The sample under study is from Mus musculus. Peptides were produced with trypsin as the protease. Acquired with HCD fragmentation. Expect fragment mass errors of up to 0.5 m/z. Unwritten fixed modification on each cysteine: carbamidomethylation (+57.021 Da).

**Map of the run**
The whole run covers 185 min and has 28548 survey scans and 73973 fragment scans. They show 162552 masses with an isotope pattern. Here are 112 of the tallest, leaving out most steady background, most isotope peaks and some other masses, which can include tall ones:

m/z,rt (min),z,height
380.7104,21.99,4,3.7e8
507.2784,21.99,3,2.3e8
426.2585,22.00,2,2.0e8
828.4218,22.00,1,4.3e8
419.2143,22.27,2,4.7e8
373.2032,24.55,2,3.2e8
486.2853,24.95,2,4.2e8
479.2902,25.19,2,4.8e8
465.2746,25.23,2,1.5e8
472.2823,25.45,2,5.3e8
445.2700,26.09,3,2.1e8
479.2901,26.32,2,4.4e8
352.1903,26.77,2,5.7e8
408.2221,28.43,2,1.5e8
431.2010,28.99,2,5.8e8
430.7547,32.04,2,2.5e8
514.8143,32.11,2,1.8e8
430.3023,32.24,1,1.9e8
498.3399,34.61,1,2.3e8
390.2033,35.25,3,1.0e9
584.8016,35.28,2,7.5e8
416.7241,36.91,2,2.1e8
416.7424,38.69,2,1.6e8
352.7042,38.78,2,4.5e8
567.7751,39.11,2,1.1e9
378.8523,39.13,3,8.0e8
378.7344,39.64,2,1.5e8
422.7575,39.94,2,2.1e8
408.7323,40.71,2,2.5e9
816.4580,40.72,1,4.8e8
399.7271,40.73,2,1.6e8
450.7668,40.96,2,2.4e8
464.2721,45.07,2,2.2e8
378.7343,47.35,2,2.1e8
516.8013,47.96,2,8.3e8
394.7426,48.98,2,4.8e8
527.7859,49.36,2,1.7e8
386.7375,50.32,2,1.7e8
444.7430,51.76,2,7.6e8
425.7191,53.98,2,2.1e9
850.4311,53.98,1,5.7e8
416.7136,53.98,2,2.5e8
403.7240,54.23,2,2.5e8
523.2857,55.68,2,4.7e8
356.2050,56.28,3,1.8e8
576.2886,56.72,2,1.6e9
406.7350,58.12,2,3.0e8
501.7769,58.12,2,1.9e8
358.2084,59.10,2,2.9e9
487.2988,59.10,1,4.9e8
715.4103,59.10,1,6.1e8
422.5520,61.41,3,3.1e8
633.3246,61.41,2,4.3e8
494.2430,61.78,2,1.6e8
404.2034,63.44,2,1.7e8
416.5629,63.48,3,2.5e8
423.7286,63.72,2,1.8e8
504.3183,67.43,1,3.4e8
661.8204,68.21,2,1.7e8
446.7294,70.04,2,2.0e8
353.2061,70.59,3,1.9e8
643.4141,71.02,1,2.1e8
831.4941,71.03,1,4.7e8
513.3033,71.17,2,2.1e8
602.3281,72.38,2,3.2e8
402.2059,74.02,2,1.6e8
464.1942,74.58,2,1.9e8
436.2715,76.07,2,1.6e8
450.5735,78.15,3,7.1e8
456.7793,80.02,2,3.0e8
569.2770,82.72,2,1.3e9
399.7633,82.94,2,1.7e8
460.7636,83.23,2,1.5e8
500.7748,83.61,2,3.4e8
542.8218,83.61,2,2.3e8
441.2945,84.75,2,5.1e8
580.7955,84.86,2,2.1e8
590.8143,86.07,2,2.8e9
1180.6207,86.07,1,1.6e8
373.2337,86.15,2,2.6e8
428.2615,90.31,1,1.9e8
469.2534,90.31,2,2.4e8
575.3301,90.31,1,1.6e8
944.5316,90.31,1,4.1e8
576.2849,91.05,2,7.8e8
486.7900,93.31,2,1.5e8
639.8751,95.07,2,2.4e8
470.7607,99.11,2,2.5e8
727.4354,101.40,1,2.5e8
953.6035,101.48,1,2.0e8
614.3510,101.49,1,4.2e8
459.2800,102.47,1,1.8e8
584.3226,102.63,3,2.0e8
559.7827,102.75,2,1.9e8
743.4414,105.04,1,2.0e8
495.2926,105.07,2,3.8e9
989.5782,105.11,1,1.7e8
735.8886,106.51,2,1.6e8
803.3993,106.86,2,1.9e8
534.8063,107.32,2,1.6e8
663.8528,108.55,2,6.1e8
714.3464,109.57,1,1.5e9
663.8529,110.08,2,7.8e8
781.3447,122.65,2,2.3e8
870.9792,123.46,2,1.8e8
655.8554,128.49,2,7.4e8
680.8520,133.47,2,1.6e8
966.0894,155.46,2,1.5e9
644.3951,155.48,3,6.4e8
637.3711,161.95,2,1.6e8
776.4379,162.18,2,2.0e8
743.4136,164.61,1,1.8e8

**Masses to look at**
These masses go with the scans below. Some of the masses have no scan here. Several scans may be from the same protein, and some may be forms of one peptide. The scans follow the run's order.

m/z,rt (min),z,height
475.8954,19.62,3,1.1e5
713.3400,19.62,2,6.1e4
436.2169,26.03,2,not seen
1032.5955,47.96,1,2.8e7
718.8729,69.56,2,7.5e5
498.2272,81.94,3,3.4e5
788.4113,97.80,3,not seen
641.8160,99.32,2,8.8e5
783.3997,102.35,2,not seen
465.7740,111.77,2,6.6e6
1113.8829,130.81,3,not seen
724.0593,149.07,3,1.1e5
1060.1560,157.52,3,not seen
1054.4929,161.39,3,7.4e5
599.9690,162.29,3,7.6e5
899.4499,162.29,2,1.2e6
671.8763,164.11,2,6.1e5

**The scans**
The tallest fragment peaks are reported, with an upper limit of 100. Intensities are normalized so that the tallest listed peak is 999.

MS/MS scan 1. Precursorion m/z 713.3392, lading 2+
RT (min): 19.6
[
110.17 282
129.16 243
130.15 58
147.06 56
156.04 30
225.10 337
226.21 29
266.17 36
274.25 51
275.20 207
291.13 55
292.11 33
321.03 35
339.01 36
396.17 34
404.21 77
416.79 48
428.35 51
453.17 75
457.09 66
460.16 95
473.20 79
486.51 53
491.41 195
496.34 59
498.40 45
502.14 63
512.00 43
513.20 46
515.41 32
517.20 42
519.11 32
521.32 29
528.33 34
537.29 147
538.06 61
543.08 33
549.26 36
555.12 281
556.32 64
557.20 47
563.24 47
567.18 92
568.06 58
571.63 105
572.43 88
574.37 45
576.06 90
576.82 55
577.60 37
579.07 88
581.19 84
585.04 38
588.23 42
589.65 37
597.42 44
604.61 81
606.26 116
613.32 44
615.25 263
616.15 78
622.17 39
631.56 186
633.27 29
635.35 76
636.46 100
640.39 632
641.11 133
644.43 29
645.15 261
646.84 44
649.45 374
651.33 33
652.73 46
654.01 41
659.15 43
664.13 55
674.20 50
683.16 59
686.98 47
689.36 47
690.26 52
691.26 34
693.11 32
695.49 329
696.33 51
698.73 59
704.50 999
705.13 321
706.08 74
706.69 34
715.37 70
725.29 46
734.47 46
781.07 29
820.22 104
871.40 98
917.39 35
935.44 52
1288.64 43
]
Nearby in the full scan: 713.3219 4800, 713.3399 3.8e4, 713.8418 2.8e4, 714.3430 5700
Fragment ions:
704.50	precursor-H2O++
640.39	b11++
225.10	b2
705.13	precursor-NH3++
555.12	b5
645.15	y11++
129.16	y1-H2O
275.20	y2
491.41	y4
537.29	b5-H2O
606.26	y5
820.22	b7
871.40	y7
473.20	y4-H2O
404.21	y3
147.06	y1
935.44	b8
674.20	b6-H2O
1288.64	y11
588.23	y5-H2O
339.01	b3
321.03	b3-H2O
917.39	b8-H2O
ID: HSNSEHKDSEKK
Probability correct: 0.99
Close rivals: -

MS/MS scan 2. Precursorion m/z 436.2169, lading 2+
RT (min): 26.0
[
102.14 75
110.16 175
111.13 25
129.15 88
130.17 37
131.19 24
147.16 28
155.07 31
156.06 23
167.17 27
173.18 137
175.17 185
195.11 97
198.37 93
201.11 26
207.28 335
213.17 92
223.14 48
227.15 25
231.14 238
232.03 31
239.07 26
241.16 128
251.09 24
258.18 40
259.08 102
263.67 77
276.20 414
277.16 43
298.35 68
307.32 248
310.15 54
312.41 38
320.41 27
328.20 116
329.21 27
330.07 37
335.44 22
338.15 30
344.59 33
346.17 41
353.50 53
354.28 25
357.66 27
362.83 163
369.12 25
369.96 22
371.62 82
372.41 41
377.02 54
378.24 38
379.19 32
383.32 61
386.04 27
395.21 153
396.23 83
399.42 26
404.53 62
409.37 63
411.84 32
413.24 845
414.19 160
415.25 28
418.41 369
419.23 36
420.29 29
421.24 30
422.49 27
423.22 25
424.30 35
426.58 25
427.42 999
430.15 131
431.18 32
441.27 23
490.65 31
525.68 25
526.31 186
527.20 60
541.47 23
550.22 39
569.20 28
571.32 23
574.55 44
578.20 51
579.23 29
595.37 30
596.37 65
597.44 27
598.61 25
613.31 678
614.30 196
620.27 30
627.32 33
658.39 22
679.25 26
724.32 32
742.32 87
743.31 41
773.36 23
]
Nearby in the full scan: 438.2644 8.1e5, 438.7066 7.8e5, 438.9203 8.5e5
Fragment ions:
427.42	precursor-H2O++
413.24	y3
613.31	y5
276.20	y2
307.32	y5++
231.14	a2
614.30	y5 isotope
526.31	y4
175.17	y1
110.16	imm. H
362.83	y6-H2O++
414.19	y3 isotope
395.21	y3-H2O
241.16	b2-H2O
328.20	b3-H2O
259.08	b2
742.32	y6
371.62	y6++
102.14	a1
527.20	y4 isotope
743.31	y6 isotope
346.17	b3
258.18	y2-H2O
595.37	y5-H2O
441.27	b4-H2O
ID: EESIHTR
Probability correct: 0.99
Close rivals: -

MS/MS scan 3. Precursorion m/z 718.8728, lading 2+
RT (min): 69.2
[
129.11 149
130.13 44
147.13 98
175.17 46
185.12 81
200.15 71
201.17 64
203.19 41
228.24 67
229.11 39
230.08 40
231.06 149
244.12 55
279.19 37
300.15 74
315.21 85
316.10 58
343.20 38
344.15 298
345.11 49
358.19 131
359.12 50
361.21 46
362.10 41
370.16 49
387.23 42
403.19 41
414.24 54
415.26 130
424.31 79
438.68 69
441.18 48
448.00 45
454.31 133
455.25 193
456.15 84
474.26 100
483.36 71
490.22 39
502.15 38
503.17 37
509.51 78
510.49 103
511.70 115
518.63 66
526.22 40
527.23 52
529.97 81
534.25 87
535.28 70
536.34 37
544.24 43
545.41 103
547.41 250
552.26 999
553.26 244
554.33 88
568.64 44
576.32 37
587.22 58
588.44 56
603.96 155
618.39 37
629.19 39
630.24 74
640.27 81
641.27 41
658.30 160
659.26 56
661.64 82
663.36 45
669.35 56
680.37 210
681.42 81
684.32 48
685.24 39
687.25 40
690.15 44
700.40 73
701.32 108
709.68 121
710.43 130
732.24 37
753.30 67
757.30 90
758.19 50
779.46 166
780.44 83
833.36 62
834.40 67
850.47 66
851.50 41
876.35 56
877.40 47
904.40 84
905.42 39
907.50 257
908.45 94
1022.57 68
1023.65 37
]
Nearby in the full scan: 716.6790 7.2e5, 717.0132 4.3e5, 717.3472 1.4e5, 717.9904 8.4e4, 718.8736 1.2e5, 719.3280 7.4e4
Fragment ions:
552.26	y5
344.15	b3
907.50	y9
547.41	y11++
553.26	y5 isotope
680.37	y6
455.25	y4
779.46	y7
658.30	b7
603.96	y12++
231.06	b2
129.11	y1-H2O
454.31	y9++
358.19	y3
415.26	b4
709.68	precursor-H2O++
511.70	y10++
147.13	y1
908.45	y9 isotope
757.30	b8
534.25	y5-H2O
780.44	y7 isotope
661.64	y13++
640.27	b7-H2O
681.42	y6 isotope
630.24	a7
1022.57	y10
850.47	y8
587.22	b6
659.26	b7 isotope
244.12	y2-NH3
758.19	b8 isotope
663.36	y6-NH3
387.23	a4
851.50	y8 isotope
641.27	b7-H2O isotope
502.15	a5
1023.65	y10 isotope
ID: DDIADGAVKPPPNK
Probability correct: 0.99
Close rivals: -

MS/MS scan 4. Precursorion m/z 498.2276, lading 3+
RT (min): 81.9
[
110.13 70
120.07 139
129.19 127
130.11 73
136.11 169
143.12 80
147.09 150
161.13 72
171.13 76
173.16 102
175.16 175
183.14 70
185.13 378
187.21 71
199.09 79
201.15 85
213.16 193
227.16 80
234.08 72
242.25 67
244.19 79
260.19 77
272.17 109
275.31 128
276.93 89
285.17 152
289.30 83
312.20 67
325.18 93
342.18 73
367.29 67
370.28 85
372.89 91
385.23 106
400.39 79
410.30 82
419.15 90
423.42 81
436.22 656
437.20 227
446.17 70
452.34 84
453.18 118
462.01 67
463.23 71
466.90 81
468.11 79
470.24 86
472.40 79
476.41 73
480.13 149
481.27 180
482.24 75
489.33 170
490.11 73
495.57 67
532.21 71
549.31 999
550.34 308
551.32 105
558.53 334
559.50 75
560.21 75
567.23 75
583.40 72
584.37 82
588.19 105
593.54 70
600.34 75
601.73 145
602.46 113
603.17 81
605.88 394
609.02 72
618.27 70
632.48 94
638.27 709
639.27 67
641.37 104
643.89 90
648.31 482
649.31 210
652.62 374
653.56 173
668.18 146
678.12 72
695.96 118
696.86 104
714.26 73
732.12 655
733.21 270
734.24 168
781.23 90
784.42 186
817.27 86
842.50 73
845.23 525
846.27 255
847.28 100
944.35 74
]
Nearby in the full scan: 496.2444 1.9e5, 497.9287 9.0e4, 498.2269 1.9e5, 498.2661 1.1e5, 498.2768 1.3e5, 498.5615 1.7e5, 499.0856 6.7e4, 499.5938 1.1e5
Fragment ions:
549.31	y4
436.22	y3
732.12	b6
845.23	b7
648.31	y5
550.34	y4 isotope
733.21	b6 isotope
846.27	b7 isotope
437.20	y3 isotope
649.31	y5 isotope
175.16	y1
285.17	b2
120.07	imm. F
275.31	y4++
419.15	y3-NH3
289.30	y2
423.42	b7++
143.12	b2++
560.21	b4
944.35	b8
ID: HM(ox)CDGDIVIFNR
Probability correct: 0.99
Close rivals: -
From: DNA-directed RNA polymerase II subunit RPB1 (Polr2a, P08775)

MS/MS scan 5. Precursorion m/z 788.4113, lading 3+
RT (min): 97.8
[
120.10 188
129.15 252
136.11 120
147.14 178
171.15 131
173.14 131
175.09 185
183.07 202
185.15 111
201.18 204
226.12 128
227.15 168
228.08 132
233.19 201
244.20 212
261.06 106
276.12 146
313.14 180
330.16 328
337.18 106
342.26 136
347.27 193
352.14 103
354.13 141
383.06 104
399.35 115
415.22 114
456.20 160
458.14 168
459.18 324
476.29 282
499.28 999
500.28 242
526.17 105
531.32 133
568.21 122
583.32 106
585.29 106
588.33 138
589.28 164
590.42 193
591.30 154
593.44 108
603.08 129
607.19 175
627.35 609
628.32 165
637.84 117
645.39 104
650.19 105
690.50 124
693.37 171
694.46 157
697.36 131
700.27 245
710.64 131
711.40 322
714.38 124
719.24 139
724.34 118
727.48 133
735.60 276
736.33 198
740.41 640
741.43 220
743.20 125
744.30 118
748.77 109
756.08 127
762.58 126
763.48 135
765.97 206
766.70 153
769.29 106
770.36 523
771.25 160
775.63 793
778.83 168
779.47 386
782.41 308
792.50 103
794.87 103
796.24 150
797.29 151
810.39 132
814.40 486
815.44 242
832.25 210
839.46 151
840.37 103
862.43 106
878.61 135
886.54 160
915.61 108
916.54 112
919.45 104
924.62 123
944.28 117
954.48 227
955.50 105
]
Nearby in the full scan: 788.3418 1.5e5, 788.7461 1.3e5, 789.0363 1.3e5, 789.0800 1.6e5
Fragment ions: none made
ID: unassigned

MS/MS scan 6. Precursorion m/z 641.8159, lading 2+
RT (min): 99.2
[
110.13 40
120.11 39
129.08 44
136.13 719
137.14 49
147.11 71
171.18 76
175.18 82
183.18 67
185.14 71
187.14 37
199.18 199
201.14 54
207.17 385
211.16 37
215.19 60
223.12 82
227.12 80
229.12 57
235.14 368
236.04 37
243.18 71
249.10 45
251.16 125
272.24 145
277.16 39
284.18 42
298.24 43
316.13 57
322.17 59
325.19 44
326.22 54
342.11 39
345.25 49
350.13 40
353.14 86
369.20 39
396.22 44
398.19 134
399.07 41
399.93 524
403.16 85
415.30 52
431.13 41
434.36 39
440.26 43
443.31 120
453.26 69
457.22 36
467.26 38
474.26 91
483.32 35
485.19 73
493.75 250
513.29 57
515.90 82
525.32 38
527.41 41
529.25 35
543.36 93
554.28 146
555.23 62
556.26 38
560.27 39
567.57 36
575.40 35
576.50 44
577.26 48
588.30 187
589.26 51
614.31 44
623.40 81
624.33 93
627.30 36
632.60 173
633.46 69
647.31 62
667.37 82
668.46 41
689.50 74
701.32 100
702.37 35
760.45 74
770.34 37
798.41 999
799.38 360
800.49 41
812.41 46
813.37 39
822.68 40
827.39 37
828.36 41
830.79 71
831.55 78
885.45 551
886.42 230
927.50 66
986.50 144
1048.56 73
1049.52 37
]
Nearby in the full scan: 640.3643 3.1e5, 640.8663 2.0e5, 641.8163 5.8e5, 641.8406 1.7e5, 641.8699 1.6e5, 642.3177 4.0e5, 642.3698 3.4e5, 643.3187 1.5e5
Fragment ions:
798.41	y7
885.45	y8
399.93	y7++
207.17	a2
235.14	b2
799.38	y7 isotope
886.42	y8 isotope
588.30	y5
632.60	precursor-H2O++
554.28	a5
272.24	y2
398.19	b3
443.31	y8++
701.32	y6
474.26	y4
403.16	y3
515.90	y9-H2O++
667.37	a6
175.18	y1
485.19	b4
1048.56	y9
589.26	y5 isotope
399.07	b3 isotope
467.26	b4-H2O
1049.52	y9 isotope
702.37	y6 isotope
ID: YAYSPLNAMPR
Probability correct: 0.99
Close rivals: -

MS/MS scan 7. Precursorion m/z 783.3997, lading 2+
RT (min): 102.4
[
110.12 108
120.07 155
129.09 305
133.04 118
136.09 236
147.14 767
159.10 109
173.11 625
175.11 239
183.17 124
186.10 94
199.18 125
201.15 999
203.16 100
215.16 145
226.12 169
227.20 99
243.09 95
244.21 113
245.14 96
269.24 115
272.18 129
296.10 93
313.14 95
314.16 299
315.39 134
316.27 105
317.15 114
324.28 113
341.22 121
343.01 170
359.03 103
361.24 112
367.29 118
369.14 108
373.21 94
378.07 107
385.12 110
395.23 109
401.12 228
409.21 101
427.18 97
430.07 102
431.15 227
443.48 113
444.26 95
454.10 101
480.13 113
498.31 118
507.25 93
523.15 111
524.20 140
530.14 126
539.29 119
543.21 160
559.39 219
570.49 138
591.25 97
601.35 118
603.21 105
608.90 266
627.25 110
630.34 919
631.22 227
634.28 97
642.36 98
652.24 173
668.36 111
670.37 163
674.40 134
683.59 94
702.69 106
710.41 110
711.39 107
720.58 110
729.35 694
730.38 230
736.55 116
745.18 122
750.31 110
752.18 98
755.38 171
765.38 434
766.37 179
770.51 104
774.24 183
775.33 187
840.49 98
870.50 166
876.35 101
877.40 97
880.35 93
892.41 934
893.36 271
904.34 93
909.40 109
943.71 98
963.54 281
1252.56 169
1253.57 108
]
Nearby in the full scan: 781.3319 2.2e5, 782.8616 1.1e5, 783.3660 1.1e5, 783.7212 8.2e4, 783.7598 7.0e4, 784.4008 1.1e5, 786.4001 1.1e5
Fragment ions:
201.15	b2
892.41	y8
630.34	y6
729.35	y7
173.11	a2
314.16	b3
963.54	y9
893.36	y8 isotope
175.11	y1
136.09	imm. Y
730.38	y7 isotope
401.12	b4
431.15	y4
631.22	y6 isotope
559.39	y5
1252.56	y12
674.40	b7
183.17	b2-H2O
498.31	b5-H2O
317.15	y3
1253.57	y12 isotope
603.21	b6
373.21	a4
296.10	b3-H2O
ID: SLISDSAYVAQNAAR
Probability correct: 0.99
Close rivals: -

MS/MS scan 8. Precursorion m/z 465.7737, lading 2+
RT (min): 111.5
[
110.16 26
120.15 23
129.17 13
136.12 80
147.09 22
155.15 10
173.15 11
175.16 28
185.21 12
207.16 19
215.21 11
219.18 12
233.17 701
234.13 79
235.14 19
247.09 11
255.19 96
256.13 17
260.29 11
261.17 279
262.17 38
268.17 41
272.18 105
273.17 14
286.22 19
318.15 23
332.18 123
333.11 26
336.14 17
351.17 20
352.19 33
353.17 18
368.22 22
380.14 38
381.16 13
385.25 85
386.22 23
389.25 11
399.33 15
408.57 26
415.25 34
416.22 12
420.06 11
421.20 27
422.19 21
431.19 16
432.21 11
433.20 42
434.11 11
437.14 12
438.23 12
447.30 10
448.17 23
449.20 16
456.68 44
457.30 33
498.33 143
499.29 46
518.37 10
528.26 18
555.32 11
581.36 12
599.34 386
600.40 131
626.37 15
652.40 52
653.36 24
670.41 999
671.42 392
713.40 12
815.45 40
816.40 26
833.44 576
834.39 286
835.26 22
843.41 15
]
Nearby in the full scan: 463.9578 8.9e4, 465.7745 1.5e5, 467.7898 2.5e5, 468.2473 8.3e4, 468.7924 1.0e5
Fragment ions:
670.41	y6
233.17	a2
833.44	y7
671.42	y6 isotope
599.34	y5
834.39	y7 isotope
261.17	b2
498.33	y4
600.40	y5 isotope
332.18	b3
272.18	y2
255.19	y2-NH3
385.25	y3
136.12	imm. Y
652.40	y6-H2O
499.29	y4 isotope
433.20	b4
815.45	y7-H2O
415.25	b4-H2O
175.16	y1
386.22	y3 isotope
368.22	y3-NH3
416.22	b4-H2O isotope
434.11	b4 isotope
ID: PYATIIPR
Probability correct: 0.99
Close rivals: -

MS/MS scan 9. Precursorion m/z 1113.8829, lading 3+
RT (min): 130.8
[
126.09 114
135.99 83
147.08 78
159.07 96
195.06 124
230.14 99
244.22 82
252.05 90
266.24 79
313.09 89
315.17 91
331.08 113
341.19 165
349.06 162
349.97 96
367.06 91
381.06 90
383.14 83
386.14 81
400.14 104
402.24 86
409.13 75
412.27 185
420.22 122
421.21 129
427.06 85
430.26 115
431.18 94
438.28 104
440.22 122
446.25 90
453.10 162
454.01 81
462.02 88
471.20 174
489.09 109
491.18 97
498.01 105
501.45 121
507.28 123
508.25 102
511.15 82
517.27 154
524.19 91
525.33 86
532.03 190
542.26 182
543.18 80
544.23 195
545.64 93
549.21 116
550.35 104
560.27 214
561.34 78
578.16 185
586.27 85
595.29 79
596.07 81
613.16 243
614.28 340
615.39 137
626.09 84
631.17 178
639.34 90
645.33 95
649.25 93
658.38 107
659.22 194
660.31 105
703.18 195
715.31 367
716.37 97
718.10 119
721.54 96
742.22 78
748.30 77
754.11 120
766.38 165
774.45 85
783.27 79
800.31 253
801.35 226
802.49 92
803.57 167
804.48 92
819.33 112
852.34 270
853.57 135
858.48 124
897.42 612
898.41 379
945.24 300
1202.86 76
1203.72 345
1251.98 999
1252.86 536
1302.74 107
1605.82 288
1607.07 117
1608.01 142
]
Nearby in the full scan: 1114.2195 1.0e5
Fragment ions:
1251.98	y24++
897.42	y26+++
715.31	y6
945.24	y17++
1605.82	y14
852.34	y7
560.27	b7-H2O
532.03	y9++
578.16	b7
631.17	b8-H2O
803.57	y14++
349.06	b4
421.21	y3-NH3
858.48	b20-H2O++
507.28	b6
420.22	y3-H2O
331.08	b4-H2O
819.33	b10-H2O
489.09	b6-H2O
658.38	y5
438.28	y3
716.37	y6 isotope
649.25	b8
774.45	b18++
135.99	imm. Y
561.34	b7-H2O isotope
1202.86	y23++
ID: SSSSSAAASTPPPGPPAPADPLGYLPLHGGYQYK picked at isotope +1
Probability correct: 0.90
Close rivals: -
From: Putative RNA-binding protein 15B (Rbm15b, Q6PHZ5)

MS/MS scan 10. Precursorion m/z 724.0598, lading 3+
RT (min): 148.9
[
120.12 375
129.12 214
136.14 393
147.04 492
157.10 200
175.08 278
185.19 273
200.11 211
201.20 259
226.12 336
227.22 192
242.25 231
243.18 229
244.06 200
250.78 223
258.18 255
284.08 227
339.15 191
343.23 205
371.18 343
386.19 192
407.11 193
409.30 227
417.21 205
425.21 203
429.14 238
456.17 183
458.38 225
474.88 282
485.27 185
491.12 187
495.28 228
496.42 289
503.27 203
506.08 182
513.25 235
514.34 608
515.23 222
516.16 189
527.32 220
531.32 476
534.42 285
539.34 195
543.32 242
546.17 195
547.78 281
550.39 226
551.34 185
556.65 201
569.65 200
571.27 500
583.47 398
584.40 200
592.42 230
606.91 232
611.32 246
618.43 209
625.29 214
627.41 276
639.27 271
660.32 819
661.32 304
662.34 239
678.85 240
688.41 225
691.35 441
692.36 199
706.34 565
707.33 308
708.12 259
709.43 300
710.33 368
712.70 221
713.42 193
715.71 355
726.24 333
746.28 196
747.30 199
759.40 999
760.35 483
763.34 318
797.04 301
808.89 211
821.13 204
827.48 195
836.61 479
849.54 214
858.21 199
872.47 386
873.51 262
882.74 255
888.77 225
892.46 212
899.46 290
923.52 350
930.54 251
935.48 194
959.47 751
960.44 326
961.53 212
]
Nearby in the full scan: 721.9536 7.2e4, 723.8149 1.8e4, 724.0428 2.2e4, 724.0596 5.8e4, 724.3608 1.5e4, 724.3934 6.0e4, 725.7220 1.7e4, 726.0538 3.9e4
Fragment ions:
759.40	y6
660.32	y5
959.47	y8
514.34	b8++
706.34	b12++
571.27	b9++
760.35	y6 isotope
531.32	y4
691.35	b6-H2O
872.47	y7
226.12	b2-H2O
960.44	y8 isotope
661.32	y5 isotope
709.43	b6
899.46	b7
175.08	y1
873.51	y7 isotope
513.25	b4
495.28	b4-H2O
417.21	y3
157.10	y1-H2O
339.15	b3-H2O
485.27	a4
ID: ENIRPVW(kyn)QLASLVENIER
Probability correct: 0.90
Close rivals: -

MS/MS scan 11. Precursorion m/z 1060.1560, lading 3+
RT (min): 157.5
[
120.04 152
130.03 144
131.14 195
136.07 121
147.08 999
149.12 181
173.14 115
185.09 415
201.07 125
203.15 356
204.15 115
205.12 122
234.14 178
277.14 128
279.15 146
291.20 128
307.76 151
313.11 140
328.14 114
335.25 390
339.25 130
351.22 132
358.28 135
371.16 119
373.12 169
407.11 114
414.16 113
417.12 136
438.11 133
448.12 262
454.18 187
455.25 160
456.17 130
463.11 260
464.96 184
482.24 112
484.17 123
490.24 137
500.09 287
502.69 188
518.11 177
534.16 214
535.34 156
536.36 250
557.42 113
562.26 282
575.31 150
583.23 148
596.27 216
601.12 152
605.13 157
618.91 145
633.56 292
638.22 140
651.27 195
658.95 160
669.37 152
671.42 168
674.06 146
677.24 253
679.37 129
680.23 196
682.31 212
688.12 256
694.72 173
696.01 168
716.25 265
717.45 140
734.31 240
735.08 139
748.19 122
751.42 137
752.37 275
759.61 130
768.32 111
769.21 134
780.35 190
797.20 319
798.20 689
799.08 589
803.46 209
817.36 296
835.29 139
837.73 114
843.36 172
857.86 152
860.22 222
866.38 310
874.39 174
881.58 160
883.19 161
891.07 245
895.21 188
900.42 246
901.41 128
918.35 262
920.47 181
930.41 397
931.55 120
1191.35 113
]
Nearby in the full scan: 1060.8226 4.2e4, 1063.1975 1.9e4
Fragment ions:
147.08	y1
798.20	b7
930.41	y8
335.25	y3
448.12	y4
895.21	b8
234.14	y2
518.11	b5-H2O
843.36	y7
120.04	imm. F
205.12	b2
931.55	y8 isotope
407.11	b4
1191.35	y23++
ID: FGN(deam)SEFDPPGPNVATTTVSDDVSM(ox)TFITSK
Probability correct: 0.80
Close rivals: -

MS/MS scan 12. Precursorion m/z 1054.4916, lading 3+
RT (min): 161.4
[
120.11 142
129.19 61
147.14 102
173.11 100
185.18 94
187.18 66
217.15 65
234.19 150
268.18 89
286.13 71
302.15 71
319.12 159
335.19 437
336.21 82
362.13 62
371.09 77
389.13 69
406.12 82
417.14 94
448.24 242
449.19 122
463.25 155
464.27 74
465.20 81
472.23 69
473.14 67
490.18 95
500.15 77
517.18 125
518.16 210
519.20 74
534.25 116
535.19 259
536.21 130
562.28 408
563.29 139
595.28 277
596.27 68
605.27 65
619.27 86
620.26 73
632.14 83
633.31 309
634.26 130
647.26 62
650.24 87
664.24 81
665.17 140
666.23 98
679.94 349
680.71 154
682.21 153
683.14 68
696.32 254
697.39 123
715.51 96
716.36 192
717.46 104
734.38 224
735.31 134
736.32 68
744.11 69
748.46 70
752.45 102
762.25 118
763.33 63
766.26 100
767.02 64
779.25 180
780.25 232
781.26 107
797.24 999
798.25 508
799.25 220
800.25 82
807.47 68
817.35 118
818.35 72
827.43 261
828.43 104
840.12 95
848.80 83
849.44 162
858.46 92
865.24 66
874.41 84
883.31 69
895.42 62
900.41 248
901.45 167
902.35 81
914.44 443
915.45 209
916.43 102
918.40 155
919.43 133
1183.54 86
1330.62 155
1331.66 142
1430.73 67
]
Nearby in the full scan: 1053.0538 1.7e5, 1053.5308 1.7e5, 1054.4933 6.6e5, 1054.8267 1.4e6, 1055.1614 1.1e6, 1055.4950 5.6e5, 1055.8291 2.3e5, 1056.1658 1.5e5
Fragment ions:
797.24	b7
798.25	b7 isotope
914.44	y8
335.19	y3
679.94	b13++
595.28	y5
827.43	y7
535.19	b5
696.32	y6
448.24	y4
780.25	b7-NH3
518.16	b5-NH3
915.45	y8 isotope
779.25	b7-H2O
319.12	b3
1330.62	y12
682.21	b6
234.19	y2
1331.66	y12 isotope
120.11	imm. F
517.18	b5-H2O
697.39	y6 isotope
781.26	b7-NH3 isotope
828.43	y7 isotope
147.14	y1
715.51	y13++ or b14++
1183.54	y23++
406.12	b4
664.24	b6-H2O
519.20	b5-NH3 isotope
302.15	b3-NH3
389.13	b4-NH3
683.14	b6 isotope
596.27	y5 isotope
187.18	b2-H2O
217.15	y2-NH3
ID: FGNSEFDPPGPNVATTTVSDDVSMTFITSK
Probability correct: 0.99
Close rivals: -

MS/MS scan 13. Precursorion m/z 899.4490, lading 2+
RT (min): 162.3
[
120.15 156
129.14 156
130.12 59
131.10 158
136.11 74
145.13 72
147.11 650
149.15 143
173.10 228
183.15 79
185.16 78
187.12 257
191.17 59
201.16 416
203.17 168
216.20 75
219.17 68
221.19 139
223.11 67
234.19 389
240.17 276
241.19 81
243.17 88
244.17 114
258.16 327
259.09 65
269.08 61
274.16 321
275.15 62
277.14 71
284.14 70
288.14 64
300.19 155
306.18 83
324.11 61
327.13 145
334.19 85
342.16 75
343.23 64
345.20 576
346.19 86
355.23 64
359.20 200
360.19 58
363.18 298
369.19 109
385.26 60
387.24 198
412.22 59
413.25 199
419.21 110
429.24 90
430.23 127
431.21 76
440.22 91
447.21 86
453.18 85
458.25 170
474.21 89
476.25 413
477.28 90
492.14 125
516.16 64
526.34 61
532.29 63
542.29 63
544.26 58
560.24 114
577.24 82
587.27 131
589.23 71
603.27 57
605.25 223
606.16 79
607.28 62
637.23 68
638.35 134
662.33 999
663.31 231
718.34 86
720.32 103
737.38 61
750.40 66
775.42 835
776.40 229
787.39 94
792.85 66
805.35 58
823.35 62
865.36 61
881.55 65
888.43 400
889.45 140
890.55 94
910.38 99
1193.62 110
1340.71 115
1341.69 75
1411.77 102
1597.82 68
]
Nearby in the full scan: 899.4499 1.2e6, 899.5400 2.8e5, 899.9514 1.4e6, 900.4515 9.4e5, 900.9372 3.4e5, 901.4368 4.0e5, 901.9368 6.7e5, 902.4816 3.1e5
Fragment ions:
662.33	y6
775.42	y7
147.11	y1
345.20	y3-H2O
201.16	b2
476.25	y4
888.43	y8
234.19	y2
258.16	b3
363.18	y3
240.17	b3-H2O
663.31	y6 isotope
776.40	y7 isotope
173.10	a2
605.25	b6 or y5
359.20	a4
387.24	b4
458.25	b5
120.15	imm. F
129.14	y1-H2O
889.45	y8 isotope
587.27	b6-H2O or y5-H2O
430.23	a5
1340.71	y11
1193.62	y10 or b11
369.19	b4-H2O
720.32	b7
1411.77	y12
910.38	b8
440.22	b5-H2O
477.28	y4 isotope
577.24	a6
183.15	b2-H2O
1341.69	y11 isotope
216.20	y2-H2O
1597.82	y14
ID: LSGEAFDW(kyn)LLGEIESK
Probability correct: 0.90
Close rivals: -
From: DNA-directed RNA polymerase II subunit RPB1 (Polr2a, P08775)

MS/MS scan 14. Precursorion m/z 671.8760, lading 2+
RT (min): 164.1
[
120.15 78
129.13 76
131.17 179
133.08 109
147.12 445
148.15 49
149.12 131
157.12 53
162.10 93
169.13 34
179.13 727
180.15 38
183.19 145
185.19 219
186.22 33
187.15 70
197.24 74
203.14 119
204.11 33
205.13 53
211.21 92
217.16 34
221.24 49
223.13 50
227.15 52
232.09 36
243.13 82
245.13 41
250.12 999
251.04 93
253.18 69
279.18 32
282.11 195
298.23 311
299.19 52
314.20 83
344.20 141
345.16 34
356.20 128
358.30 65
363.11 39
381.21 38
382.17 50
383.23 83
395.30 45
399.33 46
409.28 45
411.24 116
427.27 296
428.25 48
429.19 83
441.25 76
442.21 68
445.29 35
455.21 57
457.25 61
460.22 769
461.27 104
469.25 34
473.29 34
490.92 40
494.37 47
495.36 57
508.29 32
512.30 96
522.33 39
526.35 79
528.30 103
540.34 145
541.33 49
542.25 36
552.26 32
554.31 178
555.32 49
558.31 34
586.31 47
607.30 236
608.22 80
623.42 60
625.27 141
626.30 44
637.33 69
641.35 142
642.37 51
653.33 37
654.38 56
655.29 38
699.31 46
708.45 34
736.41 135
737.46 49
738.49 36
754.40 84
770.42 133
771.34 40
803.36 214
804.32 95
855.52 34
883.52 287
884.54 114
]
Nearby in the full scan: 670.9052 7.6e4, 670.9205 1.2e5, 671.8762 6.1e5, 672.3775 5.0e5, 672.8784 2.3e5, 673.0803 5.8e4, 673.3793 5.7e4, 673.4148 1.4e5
Fragment ions:
250.12	y2
460.22	y4
179.13	y1
298.23	b3
883.52	b8
607.30	y5
185.19	b2
803.36	y7
540.34	b5
736.41	b7
411.24	b4
884.54	b8 isotope
461.27	y4 isotope
512.30	a5
804.32	y7 isotope
383.23	a4
608.22	y5 isotope
120.15	imm. F
637.33	b6
157.12	a2
737.46	b7 isotope
541.33	b5 isotope
363.11	y3
522.33	b5-H2O
232.09	y2-H2O
ID: LALLEPVFPIAC
Probability correct: 0.99
Close rivals: -

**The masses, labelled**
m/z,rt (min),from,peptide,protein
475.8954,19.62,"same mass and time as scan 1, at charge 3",HSNSEHKDSEKK,-
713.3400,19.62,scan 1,HSNSEHKDSEKK,-
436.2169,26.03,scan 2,EESIHTR,-
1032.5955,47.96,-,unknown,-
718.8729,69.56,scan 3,DDIADGAVKPPPNK,-
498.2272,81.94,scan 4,HM(ox)CDGDIVIFNR,Polr2a
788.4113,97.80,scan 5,unknown,-
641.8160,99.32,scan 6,YAYSPLNAMPR,-
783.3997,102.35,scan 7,SLISDSAYVAQNAAR,-
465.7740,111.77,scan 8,PYATIIPR,-
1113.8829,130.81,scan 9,SSSSSAAASTPPPGPPAPADPLGYLPLHGGYQYK picked at isotope +1,Rbm15b
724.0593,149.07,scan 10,ENIRPVW(kyn)QLASLVENIER,-
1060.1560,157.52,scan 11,FGN(deam)SEFDPPGPNVATTTVSDDVSM(ox)TFITSK (uncertain),-
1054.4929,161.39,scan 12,FGNSEFDPPGPNVATTTVSDDVSMTFITSK,-
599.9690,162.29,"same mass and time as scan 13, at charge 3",LSGEAFDW(kyn)LLGEIESK,Polr2a
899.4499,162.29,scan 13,LSGEAFDW(kyn)LLGEIESK,Polr2a
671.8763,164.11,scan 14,LALLEPVFPIAC,-

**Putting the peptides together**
- Scans 4 and 13: 2 peptides of DNA-directed RNA polymerase II subunit RPB1 (Polr2a, P08775). These scans cover residues 449-460 and 1060-1075 of its 1970 residues.